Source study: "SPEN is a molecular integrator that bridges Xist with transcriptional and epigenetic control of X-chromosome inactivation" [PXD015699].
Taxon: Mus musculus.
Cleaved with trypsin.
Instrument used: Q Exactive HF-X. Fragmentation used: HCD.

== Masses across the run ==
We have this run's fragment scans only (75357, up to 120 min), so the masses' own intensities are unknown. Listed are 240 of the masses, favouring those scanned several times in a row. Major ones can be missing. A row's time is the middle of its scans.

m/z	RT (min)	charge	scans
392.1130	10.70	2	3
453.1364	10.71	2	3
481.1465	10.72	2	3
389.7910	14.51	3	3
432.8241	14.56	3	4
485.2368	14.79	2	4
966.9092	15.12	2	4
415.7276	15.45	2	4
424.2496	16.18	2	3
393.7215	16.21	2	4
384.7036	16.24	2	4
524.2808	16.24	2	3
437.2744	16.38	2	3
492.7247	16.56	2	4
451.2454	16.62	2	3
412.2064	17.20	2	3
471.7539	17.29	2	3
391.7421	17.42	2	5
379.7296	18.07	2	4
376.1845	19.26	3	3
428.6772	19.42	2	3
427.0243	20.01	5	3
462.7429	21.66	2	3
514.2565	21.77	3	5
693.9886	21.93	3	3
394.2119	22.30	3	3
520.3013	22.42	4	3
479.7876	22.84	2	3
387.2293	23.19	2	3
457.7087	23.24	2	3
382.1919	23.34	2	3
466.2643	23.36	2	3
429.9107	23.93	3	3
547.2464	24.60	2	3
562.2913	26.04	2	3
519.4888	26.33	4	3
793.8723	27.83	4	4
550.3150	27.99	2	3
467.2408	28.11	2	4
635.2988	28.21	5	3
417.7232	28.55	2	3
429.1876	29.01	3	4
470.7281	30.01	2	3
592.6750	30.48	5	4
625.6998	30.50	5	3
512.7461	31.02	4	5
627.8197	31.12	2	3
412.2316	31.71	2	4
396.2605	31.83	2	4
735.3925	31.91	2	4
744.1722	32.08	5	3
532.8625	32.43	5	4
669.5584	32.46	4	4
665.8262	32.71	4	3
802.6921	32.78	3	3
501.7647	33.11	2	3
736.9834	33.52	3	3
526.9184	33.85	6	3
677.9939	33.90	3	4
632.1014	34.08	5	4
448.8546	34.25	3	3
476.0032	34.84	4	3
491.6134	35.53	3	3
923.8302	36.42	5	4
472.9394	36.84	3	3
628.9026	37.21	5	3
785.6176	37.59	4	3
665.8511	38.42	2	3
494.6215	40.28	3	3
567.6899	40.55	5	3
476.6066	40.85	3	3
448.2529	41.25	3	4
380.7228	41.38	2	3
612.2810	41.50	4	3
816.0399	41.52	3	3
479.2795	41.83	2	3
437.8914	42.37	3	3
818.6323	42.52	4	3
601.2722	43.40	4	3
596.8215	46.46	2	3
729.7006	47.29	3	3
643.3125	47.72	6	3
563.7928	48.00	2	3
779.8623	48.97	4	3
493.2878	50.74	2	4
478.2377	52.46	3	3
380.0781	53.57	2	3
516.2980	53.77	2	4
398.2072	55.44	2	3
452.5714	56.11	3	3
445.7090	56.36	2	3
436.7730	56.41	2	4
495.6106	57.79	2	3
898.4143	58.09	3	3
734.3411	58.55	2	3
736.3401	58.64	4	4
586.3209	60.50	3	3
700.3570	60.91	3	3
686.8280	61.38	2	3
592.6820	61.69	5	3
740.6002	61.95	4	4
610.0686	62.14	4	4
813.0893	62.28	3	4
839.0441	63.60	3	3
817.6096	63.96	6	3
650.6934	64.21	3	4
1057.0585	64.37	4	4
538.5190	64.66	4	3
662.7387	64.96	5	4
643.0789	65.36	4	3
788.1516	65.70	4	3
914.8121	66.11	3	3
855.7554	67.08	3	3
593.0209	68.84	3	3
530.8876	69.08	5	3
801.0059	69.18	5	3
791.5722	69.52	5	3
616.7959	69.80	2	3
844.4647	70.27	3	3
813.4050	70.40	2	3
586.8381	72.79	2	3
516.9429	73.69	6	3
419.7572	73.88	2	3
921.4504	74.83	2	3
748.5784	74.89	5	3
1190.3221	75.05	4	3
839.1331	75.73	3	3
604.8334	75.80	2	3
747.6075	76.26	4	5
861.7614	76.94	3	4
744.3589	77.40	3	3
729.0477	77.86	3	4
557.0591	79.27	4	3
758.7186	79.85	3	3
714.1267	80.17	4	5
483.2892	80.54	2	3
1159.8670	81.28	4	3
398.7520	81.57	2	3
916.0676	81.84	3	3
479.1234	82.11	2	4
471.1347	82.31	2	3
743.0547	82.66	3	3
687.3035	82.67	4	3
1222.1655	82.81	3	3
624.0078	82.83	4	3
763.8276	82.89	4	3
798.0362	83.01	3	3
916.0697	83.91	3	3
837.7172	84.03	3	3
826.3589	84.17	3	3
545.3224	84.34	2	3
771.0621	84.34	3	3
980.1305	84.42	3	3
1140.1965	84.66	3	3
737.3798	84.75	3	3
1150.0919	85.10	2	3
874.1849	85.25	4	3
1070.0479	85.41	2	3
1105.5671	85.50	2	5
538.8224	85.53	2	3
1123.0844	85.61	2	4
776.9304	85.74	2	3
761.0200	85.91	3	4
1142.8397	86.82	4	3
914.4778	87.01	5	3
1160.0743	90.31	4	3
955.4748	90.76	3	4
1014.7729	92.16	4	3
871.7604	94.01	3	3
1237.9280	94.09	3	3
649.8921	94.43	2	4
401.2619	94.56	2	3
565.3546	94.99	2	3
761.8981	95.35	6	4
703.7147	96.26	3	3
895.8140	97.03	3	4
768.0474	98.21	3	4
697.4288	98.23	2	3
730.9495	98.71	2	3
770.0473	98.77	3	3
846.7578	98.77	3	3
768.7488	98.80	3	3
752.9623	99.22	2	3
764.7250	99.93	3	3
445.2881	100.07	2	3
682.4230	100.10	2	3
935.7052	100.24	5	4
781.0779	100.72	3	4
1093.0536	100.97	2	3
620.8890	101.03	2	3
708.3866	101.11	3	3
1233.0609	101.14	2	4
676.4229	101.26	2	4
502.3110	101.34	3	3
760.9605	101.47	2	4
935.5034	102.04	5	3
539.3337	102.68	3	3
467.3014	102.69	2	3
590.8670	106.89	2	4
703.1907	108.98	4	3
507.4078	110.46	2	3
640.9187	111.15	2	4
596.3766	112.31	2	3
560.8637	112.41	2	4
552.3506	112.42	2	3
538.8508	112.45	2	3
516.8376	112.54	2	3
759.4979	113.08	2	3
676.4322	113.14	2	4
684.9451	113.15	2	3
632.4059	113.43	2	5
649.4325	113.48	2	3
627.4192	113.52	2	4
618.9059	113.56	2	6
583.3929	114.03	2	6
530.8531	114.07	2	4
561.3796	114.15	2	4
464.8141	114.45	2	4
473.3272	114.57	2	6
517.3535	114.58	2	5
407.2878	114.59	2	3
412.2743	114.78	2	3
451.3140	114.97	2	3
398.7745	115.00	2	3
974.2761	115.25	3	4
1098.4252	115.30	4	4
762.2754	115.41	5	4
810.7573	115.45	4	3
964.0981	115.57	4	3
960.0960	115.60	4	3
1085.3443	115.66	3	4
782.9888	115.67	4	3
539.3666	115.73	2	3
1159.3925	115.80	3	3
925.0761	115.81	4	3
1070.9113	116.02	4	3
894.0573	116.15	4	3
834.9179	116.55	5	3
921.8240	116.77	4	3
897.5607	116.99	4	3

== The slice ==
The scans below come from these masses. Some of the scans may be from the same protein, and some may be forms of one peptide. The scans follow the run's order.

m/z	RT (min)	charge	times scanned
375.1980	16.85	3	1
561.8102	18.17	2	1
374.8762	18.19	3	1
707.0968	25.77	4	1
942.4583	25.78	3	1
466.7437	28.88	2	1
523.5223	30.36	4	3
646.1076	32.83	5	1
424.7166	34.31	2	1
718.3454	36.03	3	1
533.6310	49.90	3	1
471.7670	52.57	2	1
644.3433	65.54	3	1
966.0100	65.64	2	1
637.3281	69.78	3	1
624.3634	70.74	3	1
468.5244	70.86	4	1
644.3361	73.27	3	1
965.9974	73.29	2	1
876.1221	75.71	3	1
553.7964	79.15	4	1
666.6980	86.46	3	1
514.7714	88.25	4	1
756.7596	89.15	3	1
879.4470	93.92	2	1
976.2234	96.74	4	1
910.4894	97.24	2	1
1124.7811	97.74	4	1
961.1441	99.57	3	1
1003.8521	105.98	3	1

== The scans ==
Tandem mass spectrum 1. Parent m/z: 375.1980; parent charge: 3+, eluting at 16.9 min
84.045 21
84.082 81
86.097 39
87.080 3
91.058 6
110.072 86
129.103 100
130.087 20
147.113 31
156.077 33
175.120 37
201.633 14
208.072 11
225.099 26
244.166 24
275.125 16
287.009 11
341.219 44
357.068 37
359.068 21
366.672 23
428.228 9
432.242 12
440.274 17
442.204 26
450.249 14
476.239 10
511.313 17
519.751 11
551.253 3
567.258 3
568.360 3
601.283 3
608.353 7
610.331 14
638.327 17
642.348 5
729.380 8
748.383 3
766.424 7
Putative IDs:
1) SHGLSMAHRK [0.99]
From: Integrator complex subunit 6 (Ints6, Q6PCM2)
Assignments: 147.113 y1; 440.274 y3; 511.313 y4; 642.348 y5; 729.380 y6; 450.249 y8++; 225.099 b2; 129.103 y1-H2O; 130.087 y1-NH3; 84.082 Imm-K-NH3; 86.097 Imm-L/I; 110.072 Imm-H

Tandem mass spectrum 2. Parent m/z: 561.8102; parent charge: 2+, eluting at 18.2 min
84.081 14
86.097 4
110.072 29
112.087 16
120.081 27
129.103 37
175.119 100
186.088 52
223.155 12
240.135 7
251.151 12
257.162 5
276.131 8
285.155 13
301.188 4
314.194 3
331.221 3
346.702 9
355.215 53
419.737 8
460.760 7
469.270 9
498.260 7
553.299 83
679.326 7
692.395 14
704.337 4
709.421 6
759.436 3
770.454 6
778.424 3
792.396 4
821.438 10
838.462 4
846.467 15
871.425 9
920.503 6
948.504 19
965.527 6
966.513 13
Putative IDs:
1) ANVEHQLRR [0.99]
From: Aurora kinase A (Aurka, P97477)
Assignments: 175.119 y1; 331.221 y2; 709.421 y5; 355.215 y5++; 838.462 y6; 419.737 y6++; 469.270 y7++; 186.088 b2; 285.155 b3; 276.131 b5++; 679.326 b6; 792.396 b7; 948.504 b8; 314.194 y2-NH3; 692.395 y5-NH3; 346.702 y5-NH3++; 821.438 y6-NH3; 920.503 y7-NH3; 460.760 y7-NH3++; 257.162 a3; 553.299 parent-NH3++; 86.097 Imm-L/I; 110.072 Imm-H; 112.087 Imm-R-NH3

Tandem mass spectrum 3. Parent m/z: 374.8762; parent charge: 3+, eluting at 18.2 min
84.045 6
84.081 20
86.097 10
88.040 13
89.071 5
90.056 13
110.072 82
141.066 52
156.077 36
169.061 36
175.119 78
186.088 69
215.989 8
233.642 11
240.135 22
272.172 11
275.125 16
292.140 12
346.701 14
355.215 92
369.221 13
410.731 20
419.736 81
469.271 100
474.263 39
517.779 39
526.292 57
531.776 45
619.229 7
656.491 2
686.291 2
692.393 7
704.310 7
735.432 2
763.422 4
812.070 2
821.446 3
Same neutral mass as scan 2, in a different charge state and at about the same time. The peaks in common include scan 2's b2, y1, y5++, y6++ and y7++.
Putative IDs:
1) ANVEHQLRR [0.98]
From: Aurora kinase A (Aurka, P97477)
Assignments: 175.119 y1; 355.215 y5++; 419.736 y6++; 469.271 y7++; 526.292 y8++; 186.088 b2; 692.393 y5-NH3; 346.701 y5-NH3++; 821.446 y6-NH3; 410.731 y6-H2O++; 517.779 y8-NH3++; 169.061 b2-NH3; 84.045 Imm-E-H2O; 86.097 Imm-L/I; 110.072 Imm-H

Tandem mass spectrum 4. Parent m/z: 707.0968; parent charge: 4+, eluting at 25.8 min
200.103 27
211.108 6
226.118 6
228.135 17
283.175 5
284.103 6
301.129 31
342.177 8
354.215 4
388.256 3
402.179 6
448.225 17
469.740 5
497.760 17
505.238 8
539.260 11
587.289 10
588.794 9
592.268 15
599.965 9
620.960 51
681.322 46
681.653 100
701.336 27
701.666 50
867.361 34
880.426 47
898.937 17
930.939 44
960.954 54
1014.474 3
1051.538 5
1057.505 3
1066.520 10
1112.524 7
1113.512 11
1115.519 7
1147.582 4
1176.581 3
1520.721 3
Putative IDs:
1) LNNPQKNEQPAASGNDSEKEQASLQK [0.90]
From: Aurora kinase A (Aurka, P97477)
Assignments: 388.256 y3; 1520.721 y14; 880.426 y17++; 587.289 y17+++; 228.135 b2; 342.177 b3; 469.740 b8++; 1066.520 b9; 211.108 b2-NH3

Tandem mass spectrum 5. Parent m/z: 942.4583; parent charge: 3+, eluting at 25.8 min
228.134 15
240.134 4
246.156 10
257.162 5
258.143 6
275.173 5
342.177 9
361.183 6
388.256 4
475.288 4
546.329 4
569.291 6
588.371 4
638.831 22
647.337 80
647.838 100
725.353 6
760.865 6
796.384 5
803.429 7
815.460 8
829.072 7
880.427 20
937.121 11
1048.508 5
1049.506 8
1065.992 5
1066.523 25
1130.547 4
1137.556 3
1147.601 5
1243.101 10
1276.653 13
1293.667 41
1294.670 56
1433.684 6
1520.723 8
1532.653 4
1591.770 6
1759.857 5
The same neutral mass as scan 4, in a different charge state and at about the same time. Recurring here: that scan's b2, b3, b9, y3, y14 and y17++.
Putative IDs:
1) LNNPQKNEQPAASGNDSEKEQASLQK [0.99]
From: Aurora kinase A (Aurka, P97477)
Assignments: 275.173 y2; 388.256 y3; 475.288 y4; 546.329 y5; 803.429 y7; 1147.601 y10; 1433.684 y13; 1520.723 y14; 760.865 y14++; 1591.770 y15; 796.384 y15++; 1759.857 y17; 880.427 y17++; 1065.992 y20++; 228.134 b2; 342.177 b3; 1066.523 b9; 725.353 b14++; 257.162 y2-H2O; 258.143 y2-NH3; 1048.508 b9-H2O; 1049.506 b9-NH3; 240.134 PAA internal

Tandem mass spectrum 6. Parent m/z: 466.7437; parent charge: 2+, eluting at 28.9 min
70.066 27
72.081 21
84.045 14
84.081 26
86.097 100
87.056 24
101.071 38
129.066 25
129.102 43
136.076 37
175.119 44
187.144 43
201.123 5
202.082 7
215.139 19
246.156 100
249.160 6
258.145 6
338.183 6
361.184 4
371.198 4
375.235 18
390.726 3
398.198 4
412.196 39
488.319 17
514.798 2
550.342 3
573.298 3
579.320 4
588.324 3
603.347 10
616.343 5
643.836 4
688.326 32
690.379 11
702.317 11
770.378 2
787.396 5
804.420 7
Putative IDs:
1) GANSDISLR [0.99]
From: Integrator complex subunit 2 (Ints2, Q80UK8)
Assignments: 175.119 y1; 375.235 y3; 488.319 y4; 603.347 y5; 690.379 y6; 804.420 y7; 129.066 b2; 787.396 y7-NH3; 101.071 a2; 86.097 Imm-L/I; 87.056 Imm-N

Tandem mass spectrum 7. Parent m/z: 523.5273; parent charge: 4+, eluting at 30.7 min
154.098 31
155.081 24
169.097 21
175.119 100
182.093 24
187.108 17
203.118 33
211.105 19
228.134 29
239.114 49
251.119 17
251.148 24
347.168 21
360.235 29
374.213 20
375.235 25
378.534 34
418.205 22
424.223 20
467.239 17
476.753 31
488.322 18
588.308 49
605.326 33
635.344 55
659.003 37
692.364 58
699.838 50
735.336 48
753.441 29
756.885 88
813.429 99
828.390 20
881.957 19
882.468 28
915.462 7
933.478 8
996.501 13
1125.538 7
Putative IDs:
1) VQTHLENPTRYHLQQAR [0.99]
From: Transcription factor E3 (Tfe3, Q64092)
Assignments: 175.119 y1; 374.213 y3; 635.344 y10++; 692.364 y11++; 756.885 y12++; 813.429 y13++; 881.957 y14++; 588.308 y14+++; 996.501 y16++; 228.134 b2; 211.105 b2-NH3; 239.114 TH internal; 251.148 HL internal

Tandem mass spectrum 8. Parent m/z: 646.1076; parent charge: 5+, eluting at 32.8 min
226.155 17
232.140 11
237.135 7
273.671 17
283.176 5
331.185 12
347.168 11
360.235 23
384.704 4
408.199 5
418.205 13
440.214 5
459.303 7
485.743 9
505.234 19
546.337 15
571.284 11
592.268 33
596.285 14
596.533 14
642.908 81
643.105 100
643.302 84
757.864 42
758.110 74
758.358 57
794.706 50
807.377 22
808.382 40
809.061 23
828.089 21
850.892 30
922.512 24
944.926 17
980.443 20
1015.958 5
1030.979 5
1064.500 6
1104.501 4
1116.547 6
Putative IDs: no confident match

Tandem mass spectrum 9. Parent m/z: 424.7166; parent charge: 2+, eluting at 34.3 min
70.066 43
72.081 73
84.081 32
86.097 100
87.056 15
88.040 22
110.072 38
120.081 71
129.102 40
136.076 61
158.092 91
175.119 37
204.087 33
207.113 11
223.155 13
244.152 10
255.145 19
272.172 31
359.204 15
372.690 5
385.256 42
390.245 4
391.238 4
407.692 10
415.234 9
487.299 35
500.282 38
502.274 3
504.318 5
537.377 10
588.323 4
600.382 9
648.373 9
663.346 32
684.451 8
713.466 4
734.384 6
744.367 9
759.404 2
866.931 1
Putative IDs:
1) NAYDIPR [0.99]
From: Integrator complex subunit 6 (Ints6, Q6PCM2) (or a close relative)
Assignments: 175.119 y1; 272.172 y2; 385.256 y3; 500.282 y4; 663.346 y5; 734.384 y6; 255.145 y2-NH3; 87.056 a1; 158.092 a2; 70.066 Imm-P; 86.097 Imm-L/I; 88.040 Imm-D; 136.076 Imm-Y

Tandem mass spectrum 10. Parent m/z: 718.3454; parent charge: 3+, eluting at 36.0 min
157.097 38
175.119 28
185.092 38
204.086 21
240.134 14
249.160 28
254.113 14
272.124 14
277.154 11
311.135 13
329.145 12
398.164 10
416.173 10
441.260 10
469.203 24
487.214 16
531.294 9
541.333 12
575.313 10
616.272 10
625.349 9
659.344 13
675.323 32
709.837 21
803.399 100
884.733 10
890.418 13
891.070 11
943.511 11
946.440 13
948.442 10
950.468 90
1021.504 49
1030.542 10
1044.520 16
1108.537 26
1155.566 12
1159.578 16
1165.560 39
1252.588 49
Putative IDs:
1) GSLASDKDTAYGSFQNGHGIK [0.90]
From: Dedicator of cytokinesis protein 11 (Dock11, A2AF47)
Assignments: 625.349 y6; 1044.520 y10; 948.442 y18++; 659.344 b7; 946.440 b10; 803.399 y15-NH3++; 240.134 b3-H2O
Apparently also in the isolation window: SPSGSAFGSQENLR (2+, m/z 718.84): 175.119 y1; 185.092 b2; 272.124 b3; 329.145 b4; 487.214 b6; 950.468 y8; 1021.504 y9; 1108.537 y10; 1165.560 y11; 1252.588 y12

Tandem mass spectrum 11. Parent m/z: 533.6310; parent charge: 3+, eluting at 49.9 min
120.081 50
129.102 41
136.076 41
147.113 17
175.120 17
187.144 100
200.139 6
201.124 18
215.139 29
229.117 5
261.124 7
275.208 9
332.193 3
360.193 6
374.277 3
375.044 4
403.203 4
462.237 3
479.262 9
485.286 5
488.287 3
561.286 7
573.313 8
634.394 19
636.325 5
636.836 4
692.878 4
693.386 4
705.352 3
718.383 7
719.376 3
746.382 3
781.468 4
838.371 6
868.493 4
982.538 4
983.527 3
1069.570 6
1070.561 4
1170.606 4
Putative IDs:
1) TILTTSNSFPYVKK [0.99]
From: Dedicator of cytokinesis protein 11 (Dock11, A2AF47)
Assignments: 147.113 y1; 275.208 y2; 374.277 y3; 634.394 y5; 781.468 y6; 868.493 y7; 982.538 y8; 1069.570 y9; 1170.606 y10; 692.878 y12++; 215.139 b2; 129.102 y1-H2O; 718.383 b13-NH3++; 187.144 a2; 261.124 PY internal; 360.193 PYV internal; 488.287 PYVK internal; 120.081 Imm-F; 136.076 Imm-Y

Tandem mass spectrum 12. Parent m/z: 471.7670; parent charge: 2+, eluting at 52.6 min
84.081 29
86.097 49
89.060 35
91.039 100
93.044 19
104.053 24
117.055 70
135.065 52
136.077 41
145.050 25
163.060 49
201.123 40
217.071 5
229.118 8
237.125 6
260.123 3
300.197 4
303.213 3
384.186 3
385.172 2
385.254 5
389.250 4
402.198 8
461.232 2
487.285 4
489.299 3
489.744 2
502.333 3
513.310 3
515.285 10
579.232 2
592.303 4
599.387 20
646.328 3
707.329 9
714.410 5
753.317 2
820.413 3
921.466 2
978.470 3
Putative IDs:
1) DIDPIITR [0.98]
From: Integrator complex subunit 2 (Ints2, Q80UK8)
Assignments: 389.250 y3; 502.333 y4; 599.387 y5; 300.197 y5++; 714.410 y6; 229.118 b2; 201.123 a2; 86.097 Imm-L/I
Apparently also in the isolation window: KGTDIMYTGTLDCWRK (4+, m/z 472.73): 303.213 y2; 402.198 b4; 515.285 b5; 592.303 y4; 707.329 y5; 820.413 y6; 921.466 y7

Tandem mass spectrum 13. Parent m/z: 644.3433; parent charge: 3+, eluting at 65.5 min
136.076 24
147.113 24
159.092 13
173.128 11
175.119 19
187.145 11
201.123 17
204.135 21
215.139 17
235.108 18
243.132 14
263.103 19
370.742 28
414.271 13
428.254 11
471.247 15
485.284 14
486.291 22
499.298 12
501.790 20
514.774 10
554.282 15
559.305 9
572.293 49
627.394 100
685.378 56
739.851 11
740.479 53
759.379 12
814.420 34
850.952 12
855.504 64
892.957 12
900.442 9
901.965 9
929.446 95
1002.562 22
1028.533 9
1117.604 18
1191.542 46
Putative IDs:
1) RQWTLEDFDIGRPLGK [0.99]
From: Aurora kinase A (Aurka, P97477)
Assignments: 147.113 y1; 204.135 y2; 414.271 y4; 627.394 y6; 740.479 y7; 370.742 y7++; 855.504 y8; 428.254 y8++; 501.790 y9++; 1117.604 y10; 559.305 y10++; 471.247 b3; 572.293 b4; 685.378 b5; 814.420 b6; 929.446 b7; 1191.542 b9; 759.379 b12++; 892.957 b15++; 554.282 b4-H2O; 187.145 TL-CO internal; 215.139 TL internal; 235.108 DF-CO internal; 243.132 LE internal; 263.103 DF internal; 159.092 Imm-W

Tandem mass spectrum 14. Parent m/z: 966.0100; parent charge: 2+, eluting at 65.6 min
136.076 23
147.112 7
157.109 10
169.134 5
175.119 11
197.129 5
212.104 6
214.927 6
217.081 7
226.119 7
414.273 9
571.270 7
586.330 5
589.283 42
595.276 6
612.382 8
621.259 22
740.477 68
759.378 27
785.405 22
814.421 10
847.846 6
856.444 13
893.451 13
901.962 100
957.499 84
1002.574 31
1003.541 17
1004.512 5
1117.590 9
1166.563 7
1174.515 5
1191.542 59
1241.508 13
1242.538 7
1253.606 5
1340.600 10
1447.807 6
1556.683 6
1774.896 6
The same neutral mass as scan 13, at another charge and at about the same time. The peaks in common include scan 13's b6, b9, b12++, y1, y4, y7 and y10.
Putative IDs:
1) RQWTLEDFDIGRPLGK [0.90]
From: Aurora kinase A (Aurka, P97477)
Assignments: 147.112 y1; 414.273 y4; 740.477 y7; 1002.574 y9; 1117.590 y10; 1774.896 y15; 814.421 b6; 1191.542 b9; 759.378 b12++; 1174.515 b9-NH3; 957.499 parent-NH3++

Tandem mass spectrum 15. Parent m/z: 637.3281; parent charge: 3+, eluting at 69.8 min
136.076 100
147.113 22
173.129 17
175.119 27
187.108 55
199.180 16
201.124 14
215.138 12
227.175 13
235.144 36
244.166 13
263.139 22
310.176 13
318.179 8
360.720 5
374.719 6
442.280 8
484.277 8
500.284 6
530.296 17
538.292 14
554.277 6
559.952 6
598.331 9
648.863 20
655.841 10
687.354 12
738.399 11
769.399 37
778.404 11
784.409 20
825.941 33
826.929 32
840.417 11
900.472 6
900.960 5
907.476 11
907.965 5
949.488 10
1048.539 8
Putative IDs:
1) DVQGSLDLDGRFSPLYK [0.90]
From: Dedicator of cytokinesis protein 11 (Dock11, A2AF47)
Assignments: 147.113 y1; 310.176 y2; 484.277 y8++; 598.331 y10++; 655.841 y11++; 784.409 y14++; 187.108 a2; 136.076 Imm-Y

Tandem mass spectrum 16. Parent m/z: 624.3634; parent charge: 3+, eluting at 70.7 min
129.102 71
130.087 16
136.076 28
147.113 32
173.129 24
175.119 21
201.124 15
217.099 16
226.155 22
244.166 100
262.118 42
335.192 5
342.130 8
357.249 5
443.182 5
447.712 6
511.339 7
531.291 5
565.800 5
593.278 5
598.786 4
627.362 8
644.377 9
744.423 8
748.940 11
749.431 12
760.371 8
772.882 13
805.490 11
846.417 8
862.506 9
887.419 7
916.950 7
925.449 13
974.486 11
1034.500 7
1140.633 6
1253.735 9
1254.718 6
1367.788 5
Putative IDs:
1) FNINDRIKELGTLIPK [0.99]
From: Transcription factor E3 (Tfe3, Q64092) (or a close relative)
Assignments: 147.113 y1; 244.166 y2; 357.249 y3; 748.940 y13++; 805.490 y14++; 862.506 y15++; 262.118 b2; 760.371 b6; 565.800 b9++; 129.102 y1-H2O; 130.087 y1-NH3; 226.155 y2-H2O

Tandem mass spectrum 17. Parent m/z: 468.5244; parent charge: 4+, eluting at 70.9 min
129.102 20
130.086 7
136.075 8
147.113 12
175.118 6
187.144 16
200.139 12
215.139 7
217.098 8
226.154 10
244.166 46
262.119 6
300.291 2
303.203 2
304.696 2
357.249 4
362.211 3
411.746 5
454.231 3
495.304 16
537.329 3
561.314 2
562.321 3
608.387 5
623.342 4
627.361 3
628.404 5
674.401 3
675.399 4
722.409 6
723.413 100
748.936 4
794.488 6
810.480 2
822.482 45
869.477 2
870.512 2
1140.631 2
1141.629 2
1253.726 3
The same neutral mass as scan 16, at another charge and at about the same time. Recurring here: scan 16's b2, y1, y2, y3 and y13++.
Putative IDs:
1) FNINDRIKELGTLIPK [0.90]
From: Transcription factor E3 (Tfe3, Q64092) (or a close relative)
Assignments: 147.113 y1; 244.166 y2; 357.249 y3; 628.404 y6; 748.936 y13++; 537.329 y14+++; 262.119 b2; 129.102 y1-H2O; 130.086 y1-NH3; 226.154 y2-H2O

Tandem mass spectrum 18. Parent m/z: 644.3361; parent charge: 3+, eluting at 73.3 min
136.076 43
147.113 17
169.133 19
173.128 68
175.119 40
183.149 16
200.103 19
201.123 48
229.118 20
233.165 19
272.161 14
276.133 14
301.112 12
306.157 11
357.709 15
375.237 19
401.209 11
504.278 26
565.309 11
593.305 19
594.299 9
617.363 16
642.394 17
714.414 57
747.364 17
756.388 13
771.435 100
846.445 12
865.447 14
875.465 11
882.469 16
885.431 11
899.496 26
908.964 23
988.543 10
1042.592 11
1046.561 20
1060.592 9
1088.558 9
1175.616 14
Putative IDs:
1) SLAEQNLEFQGPLEISR [0.99]
From: Vacuolar protein sorting-associated protein 37C (Vps37c, Q8R105)
Assignments: 175.119 y1; 375.237 y3; 504.278 y4; 617.363 y5; 714.414 y6; 357.709 y6++; 771.435 y7; 899.496 y8; 1046.561 y9; 1175.616 y10; 201.123 b2; 272.161 b3; 401.209 b4; 756.388 b7; 885.431 b8; 882.469 y8-NH3; 173.128 a2; 276.133 FQ internal

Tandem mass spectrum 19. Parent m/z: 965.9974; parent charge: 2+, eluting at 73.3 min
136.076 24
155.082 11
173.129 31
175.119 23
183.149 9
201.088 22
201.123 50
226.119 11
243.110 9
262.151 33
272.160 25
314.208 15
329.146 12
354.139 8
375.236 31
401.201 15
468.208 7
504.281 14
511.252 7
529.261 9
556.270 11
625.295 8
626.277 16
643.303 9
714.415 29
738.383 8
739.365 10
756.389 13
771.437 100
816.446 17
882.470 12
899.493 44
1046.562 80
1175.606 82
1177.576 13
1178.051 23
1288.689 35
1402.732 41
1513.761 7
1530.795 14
The same neutral mass as scan 18, at another charge and at about the same time. Shared peaks include scan 18's y1, y3, y4, y6, y7, y8, y9 and y10.
Putative IDs:
1) SLAEQNLEFQGPLEISR [0.99]
From: Vacuolar protein sorting-associated protein 37C (Vps37c, Q8R105)
Assignments: 175.119 y1; 262.151 y2; 375.236 y3; 504.281 y4; 714.415 y6; 771.437 y7; 899.493 y8; 1046.562 y9; 1175.606 y10; 1288.689 y11; 1402.732 y12; 1530.795 y13; 201.123 b2; 272.160 b3; 401.201 b4; 529.261 b5; 643.303 b6; 756.389 b7; 882.470 y8-NH3; 1513.761 y13-NH3; 511.252 b5-H2O; 625.295 b6-H2O; 626.277 b6-NH3; 738.383 b7-H2O; 739.365 b7-NH3; 173.129 a2; 155.082 GP internal; 201.088 AE internal; 243.110 QN internal; 329.146 AEQ internal

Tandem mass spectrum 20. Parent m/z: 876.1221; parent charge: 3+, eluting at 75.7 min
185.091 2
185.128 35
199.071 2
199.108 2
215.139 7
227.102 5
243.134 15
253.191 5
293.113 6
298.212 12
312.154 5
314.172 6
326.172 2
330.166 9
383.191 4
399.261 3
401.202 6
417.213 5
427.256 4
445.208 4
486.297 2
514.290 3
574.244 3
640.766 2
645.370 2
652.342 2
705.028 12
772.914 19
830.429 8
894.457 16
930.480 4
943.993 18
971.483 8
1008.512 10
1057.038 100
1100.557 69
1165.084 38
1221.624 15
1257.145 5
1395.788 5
Putative IDs:
1) LALESPEVQDLQLEREMALATNR [0.99]
From: Vacuolar protein sorting-associated protein 37C (Vps37c, Q8R105)
Assignments: 645.370 y6; 652.342 y11++; 772.914 y13++; 830.429 y14++; 894.457 y15++; 943.993 y16++; 1008.512 y17++; 1057.038 y18++; 1100.557 y19++; 1165.084 y20++; 1221.624 y21++; 1257.145 y22++; 185.128 b2; 298.212 b3; 427.256 b4; 514.290 b5; 399.261 a4; 486.297 a5; 185.091 SP internal; 199.108 PE-CO internal; 215.139 LE-CO internal; 227.102 PE internal; 243.134 LE internal; 312.154 LES-H2O internal; 314.172 ALE internal; 326.172 PEV internal; 330.166 LES internal; 401.202 ALES internal

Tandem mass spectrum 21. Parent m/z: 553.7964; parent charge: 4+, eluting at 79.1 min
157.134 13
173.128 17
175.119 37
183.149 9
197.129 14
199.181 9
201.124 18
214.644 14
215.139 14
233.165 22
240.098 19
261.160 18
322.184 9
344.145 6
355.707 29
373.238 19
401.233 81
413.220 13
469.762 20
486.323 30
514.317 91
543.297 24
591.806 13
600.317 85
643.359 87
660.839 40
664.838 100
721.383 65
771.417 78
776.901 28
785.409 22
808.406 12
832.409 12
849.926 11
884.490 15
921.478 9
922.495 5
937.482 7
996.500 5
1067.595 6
Putative IDs:
1) RMLIEQLENFLDEIHRR [0.99]
From: Integrator complex subunit 6 (Ints6, Q6PCM2)
Assignments: 175.119 y1; 355.707 y5++; 413.220 y6++; 469.762 y7++; 543.297 y8++; 600.317 y9++; 664.838 y10++; 721.383 y11++; 785.409 y12++; 849.926 y13++; 401.233 b3; 514.317 b4; 643.359 b5; 322.184 b5++; 771.417 b6; 808.406 y6-NH3; 591.806 y9-NH3++; 776.901 y12-NH3++; 373.238 a3; 486.323 a4; 233.165 FL-CO internal; 261.160 FL internal

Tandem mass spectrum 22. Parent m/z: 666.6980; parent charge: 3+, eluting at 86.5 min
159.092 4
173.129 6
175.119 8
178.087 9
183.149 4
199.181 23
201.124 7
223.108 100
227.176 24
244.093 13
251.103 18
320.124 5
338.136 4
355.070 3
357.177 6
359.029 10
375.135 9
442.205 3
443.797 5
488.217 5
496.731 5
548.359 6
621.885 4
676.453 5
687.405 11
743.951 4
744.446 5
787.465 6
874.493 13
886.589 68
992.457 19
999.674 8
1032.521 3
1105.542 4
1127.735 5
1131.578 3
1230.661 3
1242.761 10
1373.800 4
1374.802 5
Putative IDs:
1) SYSSSLMDQIPIKFLIR [0.99]
From: Integrator complex subunit 2 (Ints2, Q80UK8)
Assignments: 175.119 y1; 548.359 y4; 676.453 y5; 886.589 y7; 443.797 y7++; 999.674 y8; 1127.735 y9; 1242.761 y10; 621.885 y10++; 1373.800 y11; 687.405 y11++; 743.951 y12++; 787.465 y13++; 874.493 y15++; 251.103 b2; 338.136 b3; 320.124 b3-H2O; 223.108 a2; 173.129 SL-CO internal; 199.181 LI-CO internal; 201.124 SL internal; 227.176 LI internal; 244.093 DQ internal; 357.177 DQI internal; 375.135 MDQ internal; 488.217 LMDQ internal; 744.446 y12++ M+1; 1374.802 y11 M+1

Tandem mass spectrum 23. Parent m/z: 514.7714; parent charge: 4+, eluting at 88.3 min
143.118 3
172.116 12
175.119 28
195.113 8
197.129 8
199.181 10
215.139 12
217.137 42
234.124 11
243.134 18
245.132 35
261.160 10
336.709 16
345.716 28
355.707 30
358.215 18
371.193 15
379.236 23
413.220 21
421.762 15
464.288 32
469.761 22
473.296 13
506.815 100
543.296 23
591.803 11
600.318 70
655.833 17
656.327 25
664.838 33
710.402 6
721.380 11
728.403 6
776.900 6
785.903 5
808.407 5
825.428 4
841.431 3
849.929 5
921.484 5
Relative to scan 21, this peptide measures about 156.10 Da lighter. Recurring here: scan 21's y5++, y6++, y7++, y8++, y9++, y10++, y11++ and y13++. Moved by the same mass: scan 21's b3 to 245.132 (b2 here), b4 to 358.215 (b3 here).
Putative IDs:
1) MLIEQLENFLDEIHRR [0.99]
From: Integrator complex subunit 6 (Ints6, Q6PCM2)
Assignments: 175.119 y1; 710.402 y5; 355.707 y5++; 825.428 y6; 413.220 y6++; 469.761 y7++; 543.296 y8++; 600.318 y9++; 664.838 y10++; 721.380 y11++; 849.929 y13++; 245.132 b2; 358.215 b3; 728.403 b6; 808.407 y6-NH3; 921.484 y7-NH3; 591.803 y9-NH3++; 655.833 y10-H2O++; 656.327 y10-NH3++; 776.900 y12-NH3++; 217.137 a2; 215.139 IE-CO internal; 243.134 IE internal; 261.160 FL internal; 371.193 IEQ internal

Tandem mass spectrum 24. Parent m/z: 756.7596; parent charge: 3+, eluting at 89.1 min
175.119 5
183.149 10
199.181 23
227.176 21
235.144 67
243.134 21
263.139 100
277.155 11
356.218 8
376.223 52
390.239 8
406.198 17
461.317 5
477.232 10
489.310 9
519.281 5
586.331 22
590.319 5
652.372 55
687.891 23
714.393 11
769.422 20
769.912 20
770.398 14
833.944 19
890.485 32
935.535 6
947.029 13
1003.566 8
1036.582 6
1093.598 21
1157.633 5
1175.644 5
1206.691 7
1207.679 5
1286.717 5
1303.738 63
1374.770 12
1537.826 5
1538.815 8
Putative IDs:
1) VYLILEYAPLGTVYRELQK [0.99]
From: Aurora kinase A (Aurka, P97477)
Assignments: 935.535 y7; 1036.582 y8; 1093.598 y9; 1206.691 y10; 1303.738 y11; 652.372 y11++; 1374.770 y12; 687.891 y12++; 1537.826 y13; 769.422 y13++; 833.944 y14++; 890.485 y15++; 947.029 y16++; 1003.566 y17++; 263.139 b2; 376.223 b3; 489.310 b4; 1286.717 y11-NH3; 235.144 a2; 199.181 LI-CO internal; 227.176 LI internal; 243.134 LE internal; 277.155 YL internal; 356.218 ILE internal; 390.239 YLI internal; 406.198 LEY internal; 477.232 LEYA internal; 519.281 ILEY internal

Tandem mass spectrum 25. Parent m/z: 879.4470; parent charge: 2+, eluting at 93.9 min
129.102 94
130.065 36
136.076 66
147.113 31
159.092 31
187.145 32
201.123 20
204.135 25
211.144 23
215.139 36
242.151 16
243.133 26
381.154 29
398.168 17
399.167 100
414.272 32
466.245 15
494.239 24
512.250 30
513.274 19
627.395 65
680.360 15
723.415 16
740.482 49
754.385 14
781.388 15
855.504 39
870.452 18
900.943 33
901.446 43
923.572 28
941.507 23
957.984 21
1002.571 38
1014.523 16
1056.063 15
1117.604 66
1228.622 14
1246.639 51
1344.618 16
Relative to scan 14, the neutral mass is about 173.13 Da lighter. Shared peaks include that scan's y1, y4, y7, y9 and y10.
Putative IDs:
1) (-17.03)-QWTLEDFDIGRPLGK [0.99]
From: Aurora kinase A (Aurka, P97477)
Assignments: 147.113 y1; 204.135 y2; 414.272 y4; 627.395 y6; 740.482 y7; 855.504 y8; 1002.571 y9; 1117.604 y10; 1246.639 y11; 680.360 y12++; 399.167 b3; 512.250 b4; 1344.618 b11; 129.102 y1-H2O; 1228.622 y11-H2O; 381.154 b3-H2O; 494.239 b4-H2O; 870.452 parent-H2O++; 187.145 TL-CO internal; 211.144 PL internal; 215.139 TL internal; 243.133 LE internal; 159.092 Imm-W

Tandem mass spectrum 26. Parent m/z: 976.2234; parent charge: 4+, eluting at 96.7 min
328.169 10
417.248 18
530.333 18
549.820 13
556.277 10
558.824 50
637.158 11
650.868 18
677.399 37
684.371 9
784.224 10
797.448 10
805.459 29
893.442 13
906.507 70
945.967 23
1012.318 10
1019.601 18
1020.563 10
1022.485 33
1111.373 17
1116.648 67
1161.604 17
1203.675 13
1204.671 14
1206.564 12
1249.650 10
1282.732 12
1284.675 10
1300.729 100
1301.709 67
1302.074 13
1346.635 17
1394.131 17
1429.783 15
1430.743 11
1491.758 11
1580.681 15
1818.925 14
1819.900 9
Putative IDs:
1) FSCTDCE(-18.01)PM(+15.99)VIDKLPFDKYELEPSPLTQFILER [0.10]
2) FS(-18.01)CTDCEPM(+15.99)VIDKLPFDKYELEPSPLTQFILER [0.10]
3) FSCTD(-18.01)CEPM(+15.99)VIDKLPFDKYELEPSPLTQFILER [0.10]
4) FSCT(-18.01)DCEPM(+15.99)VIDKLPFDKYELEPSPLTQFILER [0.05]
5) something unlisted [0.65]
Positional isomers that this scan does not fully resolve.
From: Integrator complex subunit 6 (Ints6, Q6PCM2), if the peptide is right
Assignments (best match): 417.248 y3; 530.333 y4; 677.399 y5; 805.459 y6; 906.507 y7; 1019.601 y8; 1116.648 y9; 558.824 y9++; 1203.675 y10; 1300.729 y11; 650.868 y11++; 1429.783 y12; 1161.604 y19++; 1012.318 b9; 1580.681 b14; 549.820 y9-H2O++; 1282.732 y11-H2O; 1204.671 y10 M+1

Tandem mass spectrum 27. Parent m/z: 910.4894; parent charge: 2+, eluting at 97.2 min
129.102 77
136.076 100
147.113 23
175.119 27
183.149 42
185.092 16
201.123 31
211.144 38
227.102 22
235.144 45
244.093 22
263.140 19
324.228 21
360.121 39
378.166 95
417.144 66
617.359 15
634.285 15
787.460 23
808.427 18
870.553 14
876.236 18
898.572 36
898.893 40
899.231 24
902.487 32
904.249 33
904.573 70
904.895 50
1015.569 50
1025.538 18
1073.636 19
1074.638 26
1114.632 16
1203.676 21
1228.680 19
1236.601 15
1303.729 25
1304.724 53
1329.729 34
Putative IDs:
1) VYDITNVLDGIELVEK [0.99]
From: Transcription factor E2F6 (E2f6, O54917)
Assignments: 147.113 y1; 787.460 y7; 902.487 y8; 1015.569 y9; 1114.632 y10; 1228.680 y11; 1329.729 y12; 263.140 b2; 378.166 b3; 129.102 y1-H2O; 235.144 a2; 136.076 Imm-Y

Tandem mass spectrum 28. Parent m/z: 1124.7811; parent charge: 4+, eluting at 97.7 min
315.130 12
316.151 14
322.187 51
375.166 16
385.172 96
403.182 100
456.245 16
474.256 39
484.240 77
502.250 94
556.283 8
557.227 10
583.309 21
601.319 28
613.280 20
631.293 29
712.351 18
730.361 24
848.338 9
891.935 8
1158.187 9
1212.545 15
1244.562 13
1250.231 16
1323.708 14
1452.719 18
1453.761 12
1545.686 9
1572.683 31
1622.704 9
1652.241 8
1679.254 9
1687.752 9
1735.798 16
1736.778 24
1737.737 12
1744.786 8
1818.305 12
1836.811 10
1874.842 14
Putative IDs:
1) VSDTVVEPYNATLSIHQLVENTDETYCIDNEALYDICFR picked at isotope +3 [0.45]
2) VSDTVVEPYNATLSIHQLVENTDETYCIDN(+0.98)EALYDICFR picked at isotope +2 [0.15]
3) something unlisted [0.40]
Either deamidation, or the instrument picked a heavier isotope.
From: Tubulin beta-3 chain (Tubb3, Q9ERD7), if the peptide is right
Assignments (best match): 322.187 y2; 403.182 b4; 502.250 b5; 601.319 b6; 730.361 b7; 613.280 y10-H2O++; 385.172 b4-H2O; 484.240 b5-H2O; 583.309 b6-H2O; 712.351 b7-H2O; 474.256 a5; 315.130 NEA internal; 316.151 DTV internal; 375.166 PYN internal; 456.245 LVEN internal

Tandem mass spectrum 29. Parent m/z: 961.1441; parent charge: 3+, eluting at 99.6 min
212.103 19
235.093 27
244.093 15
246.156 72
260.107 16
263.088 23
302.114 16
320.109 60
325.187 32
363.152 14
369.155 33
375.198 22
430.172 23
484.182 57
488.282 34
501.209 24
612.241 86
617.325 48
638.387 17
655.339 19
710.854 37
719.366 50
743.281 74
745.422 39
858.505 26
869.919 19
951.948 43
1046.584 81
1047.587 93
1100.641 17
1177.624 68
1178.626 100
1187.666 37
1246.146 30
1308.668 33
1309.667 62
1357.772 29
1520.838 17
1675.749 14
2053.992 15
Putative IDs:
1) MMGAPNLIADSMEYGLSYSVISYLKK [0.90]
From: Integrator complex subunit 6 (Ints6, Q6PCM2)
Assignments: 638.387 y5; 1100.641 y9; 1187.666 y10; 1357.772 y12; 1520.838 y13; 2053.992 y18; 1246.146 y22++; 263.088 b2; 320.109 b3; 235.093 a2

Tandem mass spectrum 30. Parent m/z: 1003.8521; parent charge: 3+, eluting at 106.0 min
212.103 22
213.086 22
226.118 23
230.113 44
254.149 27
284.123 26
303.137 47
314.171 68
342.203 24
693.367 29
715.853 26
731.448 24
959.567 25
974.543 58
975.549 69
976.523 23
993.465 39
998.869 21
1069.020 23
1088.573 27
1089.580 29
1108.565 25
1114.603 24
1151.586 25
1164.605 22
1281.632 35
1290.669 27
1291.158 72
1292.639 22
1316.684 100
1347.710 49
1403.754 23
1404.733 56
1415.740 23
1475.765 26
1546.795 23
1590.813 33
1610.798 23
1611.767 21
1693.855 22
Putative IDs:
1) TQIYSDPLRDLLMFPMEDISISVIGR [0.60]
2) something unlisted [0.40]
From: Dedicator of cytokinesis protein 11 (Dock11, A2AF47), if the peptide is right
Assignments: 731.448 y7; 959.567 y9; 1316.684 y12; 230.113 b2; 1415.740 b12; 1546.795 b13; 1693.855 b14; 212.103 b2-H2O; 213.086 b2-NH3; 342.203 DLL internal

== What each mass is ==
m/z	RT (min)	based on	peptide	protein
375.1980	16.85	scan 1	SHGLSMAHRK	Ints6
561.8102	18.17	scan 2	ANVEHQLRR	Aurka
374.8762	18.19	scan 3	ANVEHQLRR	Aurka
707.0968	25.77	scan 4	LNNPQKNEQPAASGNDSEKEQASLQK	Aurka
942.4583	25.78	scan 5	LNNPQKNEQPAASGNDSEKEQASLQK	Aurka
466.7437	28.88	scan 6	GANSDISLR	Ints2
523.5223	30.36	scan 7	VQTHLENPTRYHLQQAR	Tfe3
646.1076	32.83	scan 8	unknown	-
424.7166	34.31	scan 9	NAYDIPR	Ints6 (or a close relative)
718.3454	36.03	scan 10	GSLASDKDTAYGSFQNGHGIK	Dock11
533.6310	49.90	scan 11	TILTTSNSFPYVKK	Dock11
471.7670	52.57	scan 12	DIDPIITR	Ints2
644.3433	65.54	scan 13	RQWTLEDFDIGRPLGK	Aurka
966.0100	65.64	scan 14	RQWTLEDFDIGRPLGK	Aurka
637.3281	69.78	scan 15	DVQGSLDLDGRFSPLYK	Dock11
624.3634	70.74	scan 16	FNINDRIKELGTLIPK	Tfe3 (or a close relative)
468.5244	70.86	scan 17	FNINDRIKELGTLIPK	Tfe3 (or a close relative)
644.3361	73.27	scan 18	SLAEQNLEFQGPLEISR	Vps37c
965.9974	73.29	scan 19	SLAEQNLEFQGPLEISR	Vps37c
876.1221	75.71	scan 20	LALESPEVQDLQLEREMALATNR	Vps37c
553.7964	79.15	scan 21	RMLIEQLENFLDEIHRR	Ints6
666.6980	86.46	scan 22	SYSSSLMDQIPIKFLIR	Ints2
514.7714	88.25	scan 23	MLIEQLENFLDEIHRR	Ints6
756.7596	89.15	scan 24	VYLILEYAPLGTVYRELQK	Aurka
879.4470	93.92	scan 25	(-17.03)-QWTLEDFDIGRPLGK	Aurka
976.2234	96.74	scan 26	FSCTDCE(-18.01)PM(+15.99)VIDKLPFDKYELEPSPLTQFILER (only a guess)	Ints6, if the peptide is right
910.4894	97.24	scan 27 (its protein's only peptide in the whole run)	VYDITNVLDGIELVEK	E2f6 (rests on one peptide)
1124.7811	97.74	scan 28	VSDTVVEPYNATLSIHQLVENTDETYCIDNEALYDICFR picked at isotope +3 (only a guess)	Tubb3, if the peptide is right
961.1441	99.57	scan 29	MMGAPNLIADSMEYGLSYSVISYLKK	Ints6
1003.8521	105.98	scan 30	TQIYSDPLRDLLMFPMEDISISVIGR (uncertain)	Dock11, if the peptide is right

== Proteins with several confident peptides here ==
- Scans 1, 9, 21, 23 and 29: 5 peptides of Integrator complex subunit 6 (Ints6, Q6PCM2). These scans cover residues 433-458, 490-499, 542-548 and 857-873 of its 883 residues. 1 of the peptides could also come from a close relative. Scan 26 may belong here too.
- Scans 2, 3, 4, 5, 13, 14, 24 and 25: 5 peptides of Aurora kinase A (Aurka, P97477). These scans cover residues 85-110, 117-132, 163-171 and 197-215 of its 395 residues.
- Scans 6, 12 and 22: 3 peptides of Integrator complex subunit 2 (Ints2, Q80UK8). These scans cover residues 671-687, 950-958 and 1136-1143 of its 1198 residues.
- Scans 7, 16 and 17: 2 peptides of Transcription factor E3 (Tfe3, Q64092). These scans cover residues 178-194 and 359-374 of its 572 residues. 1 of the peptides could also come from a close relative.
- Scans 10, 11 and 15: 3 peptides of Dedicator of cytokinesis protein 11 (Dock11, A2AF47). These scans cover residues 537-553, 1213-1233 and 1887-1900 of its 2073 residues. Scan 30 may belong here too.
- Scans 18, 19 and 20: 2 peptides of Vacuolar protein sorting-associated protein 37C (Vps37c, Q8R105). These scans cover residues 25-64 of its 352 residues.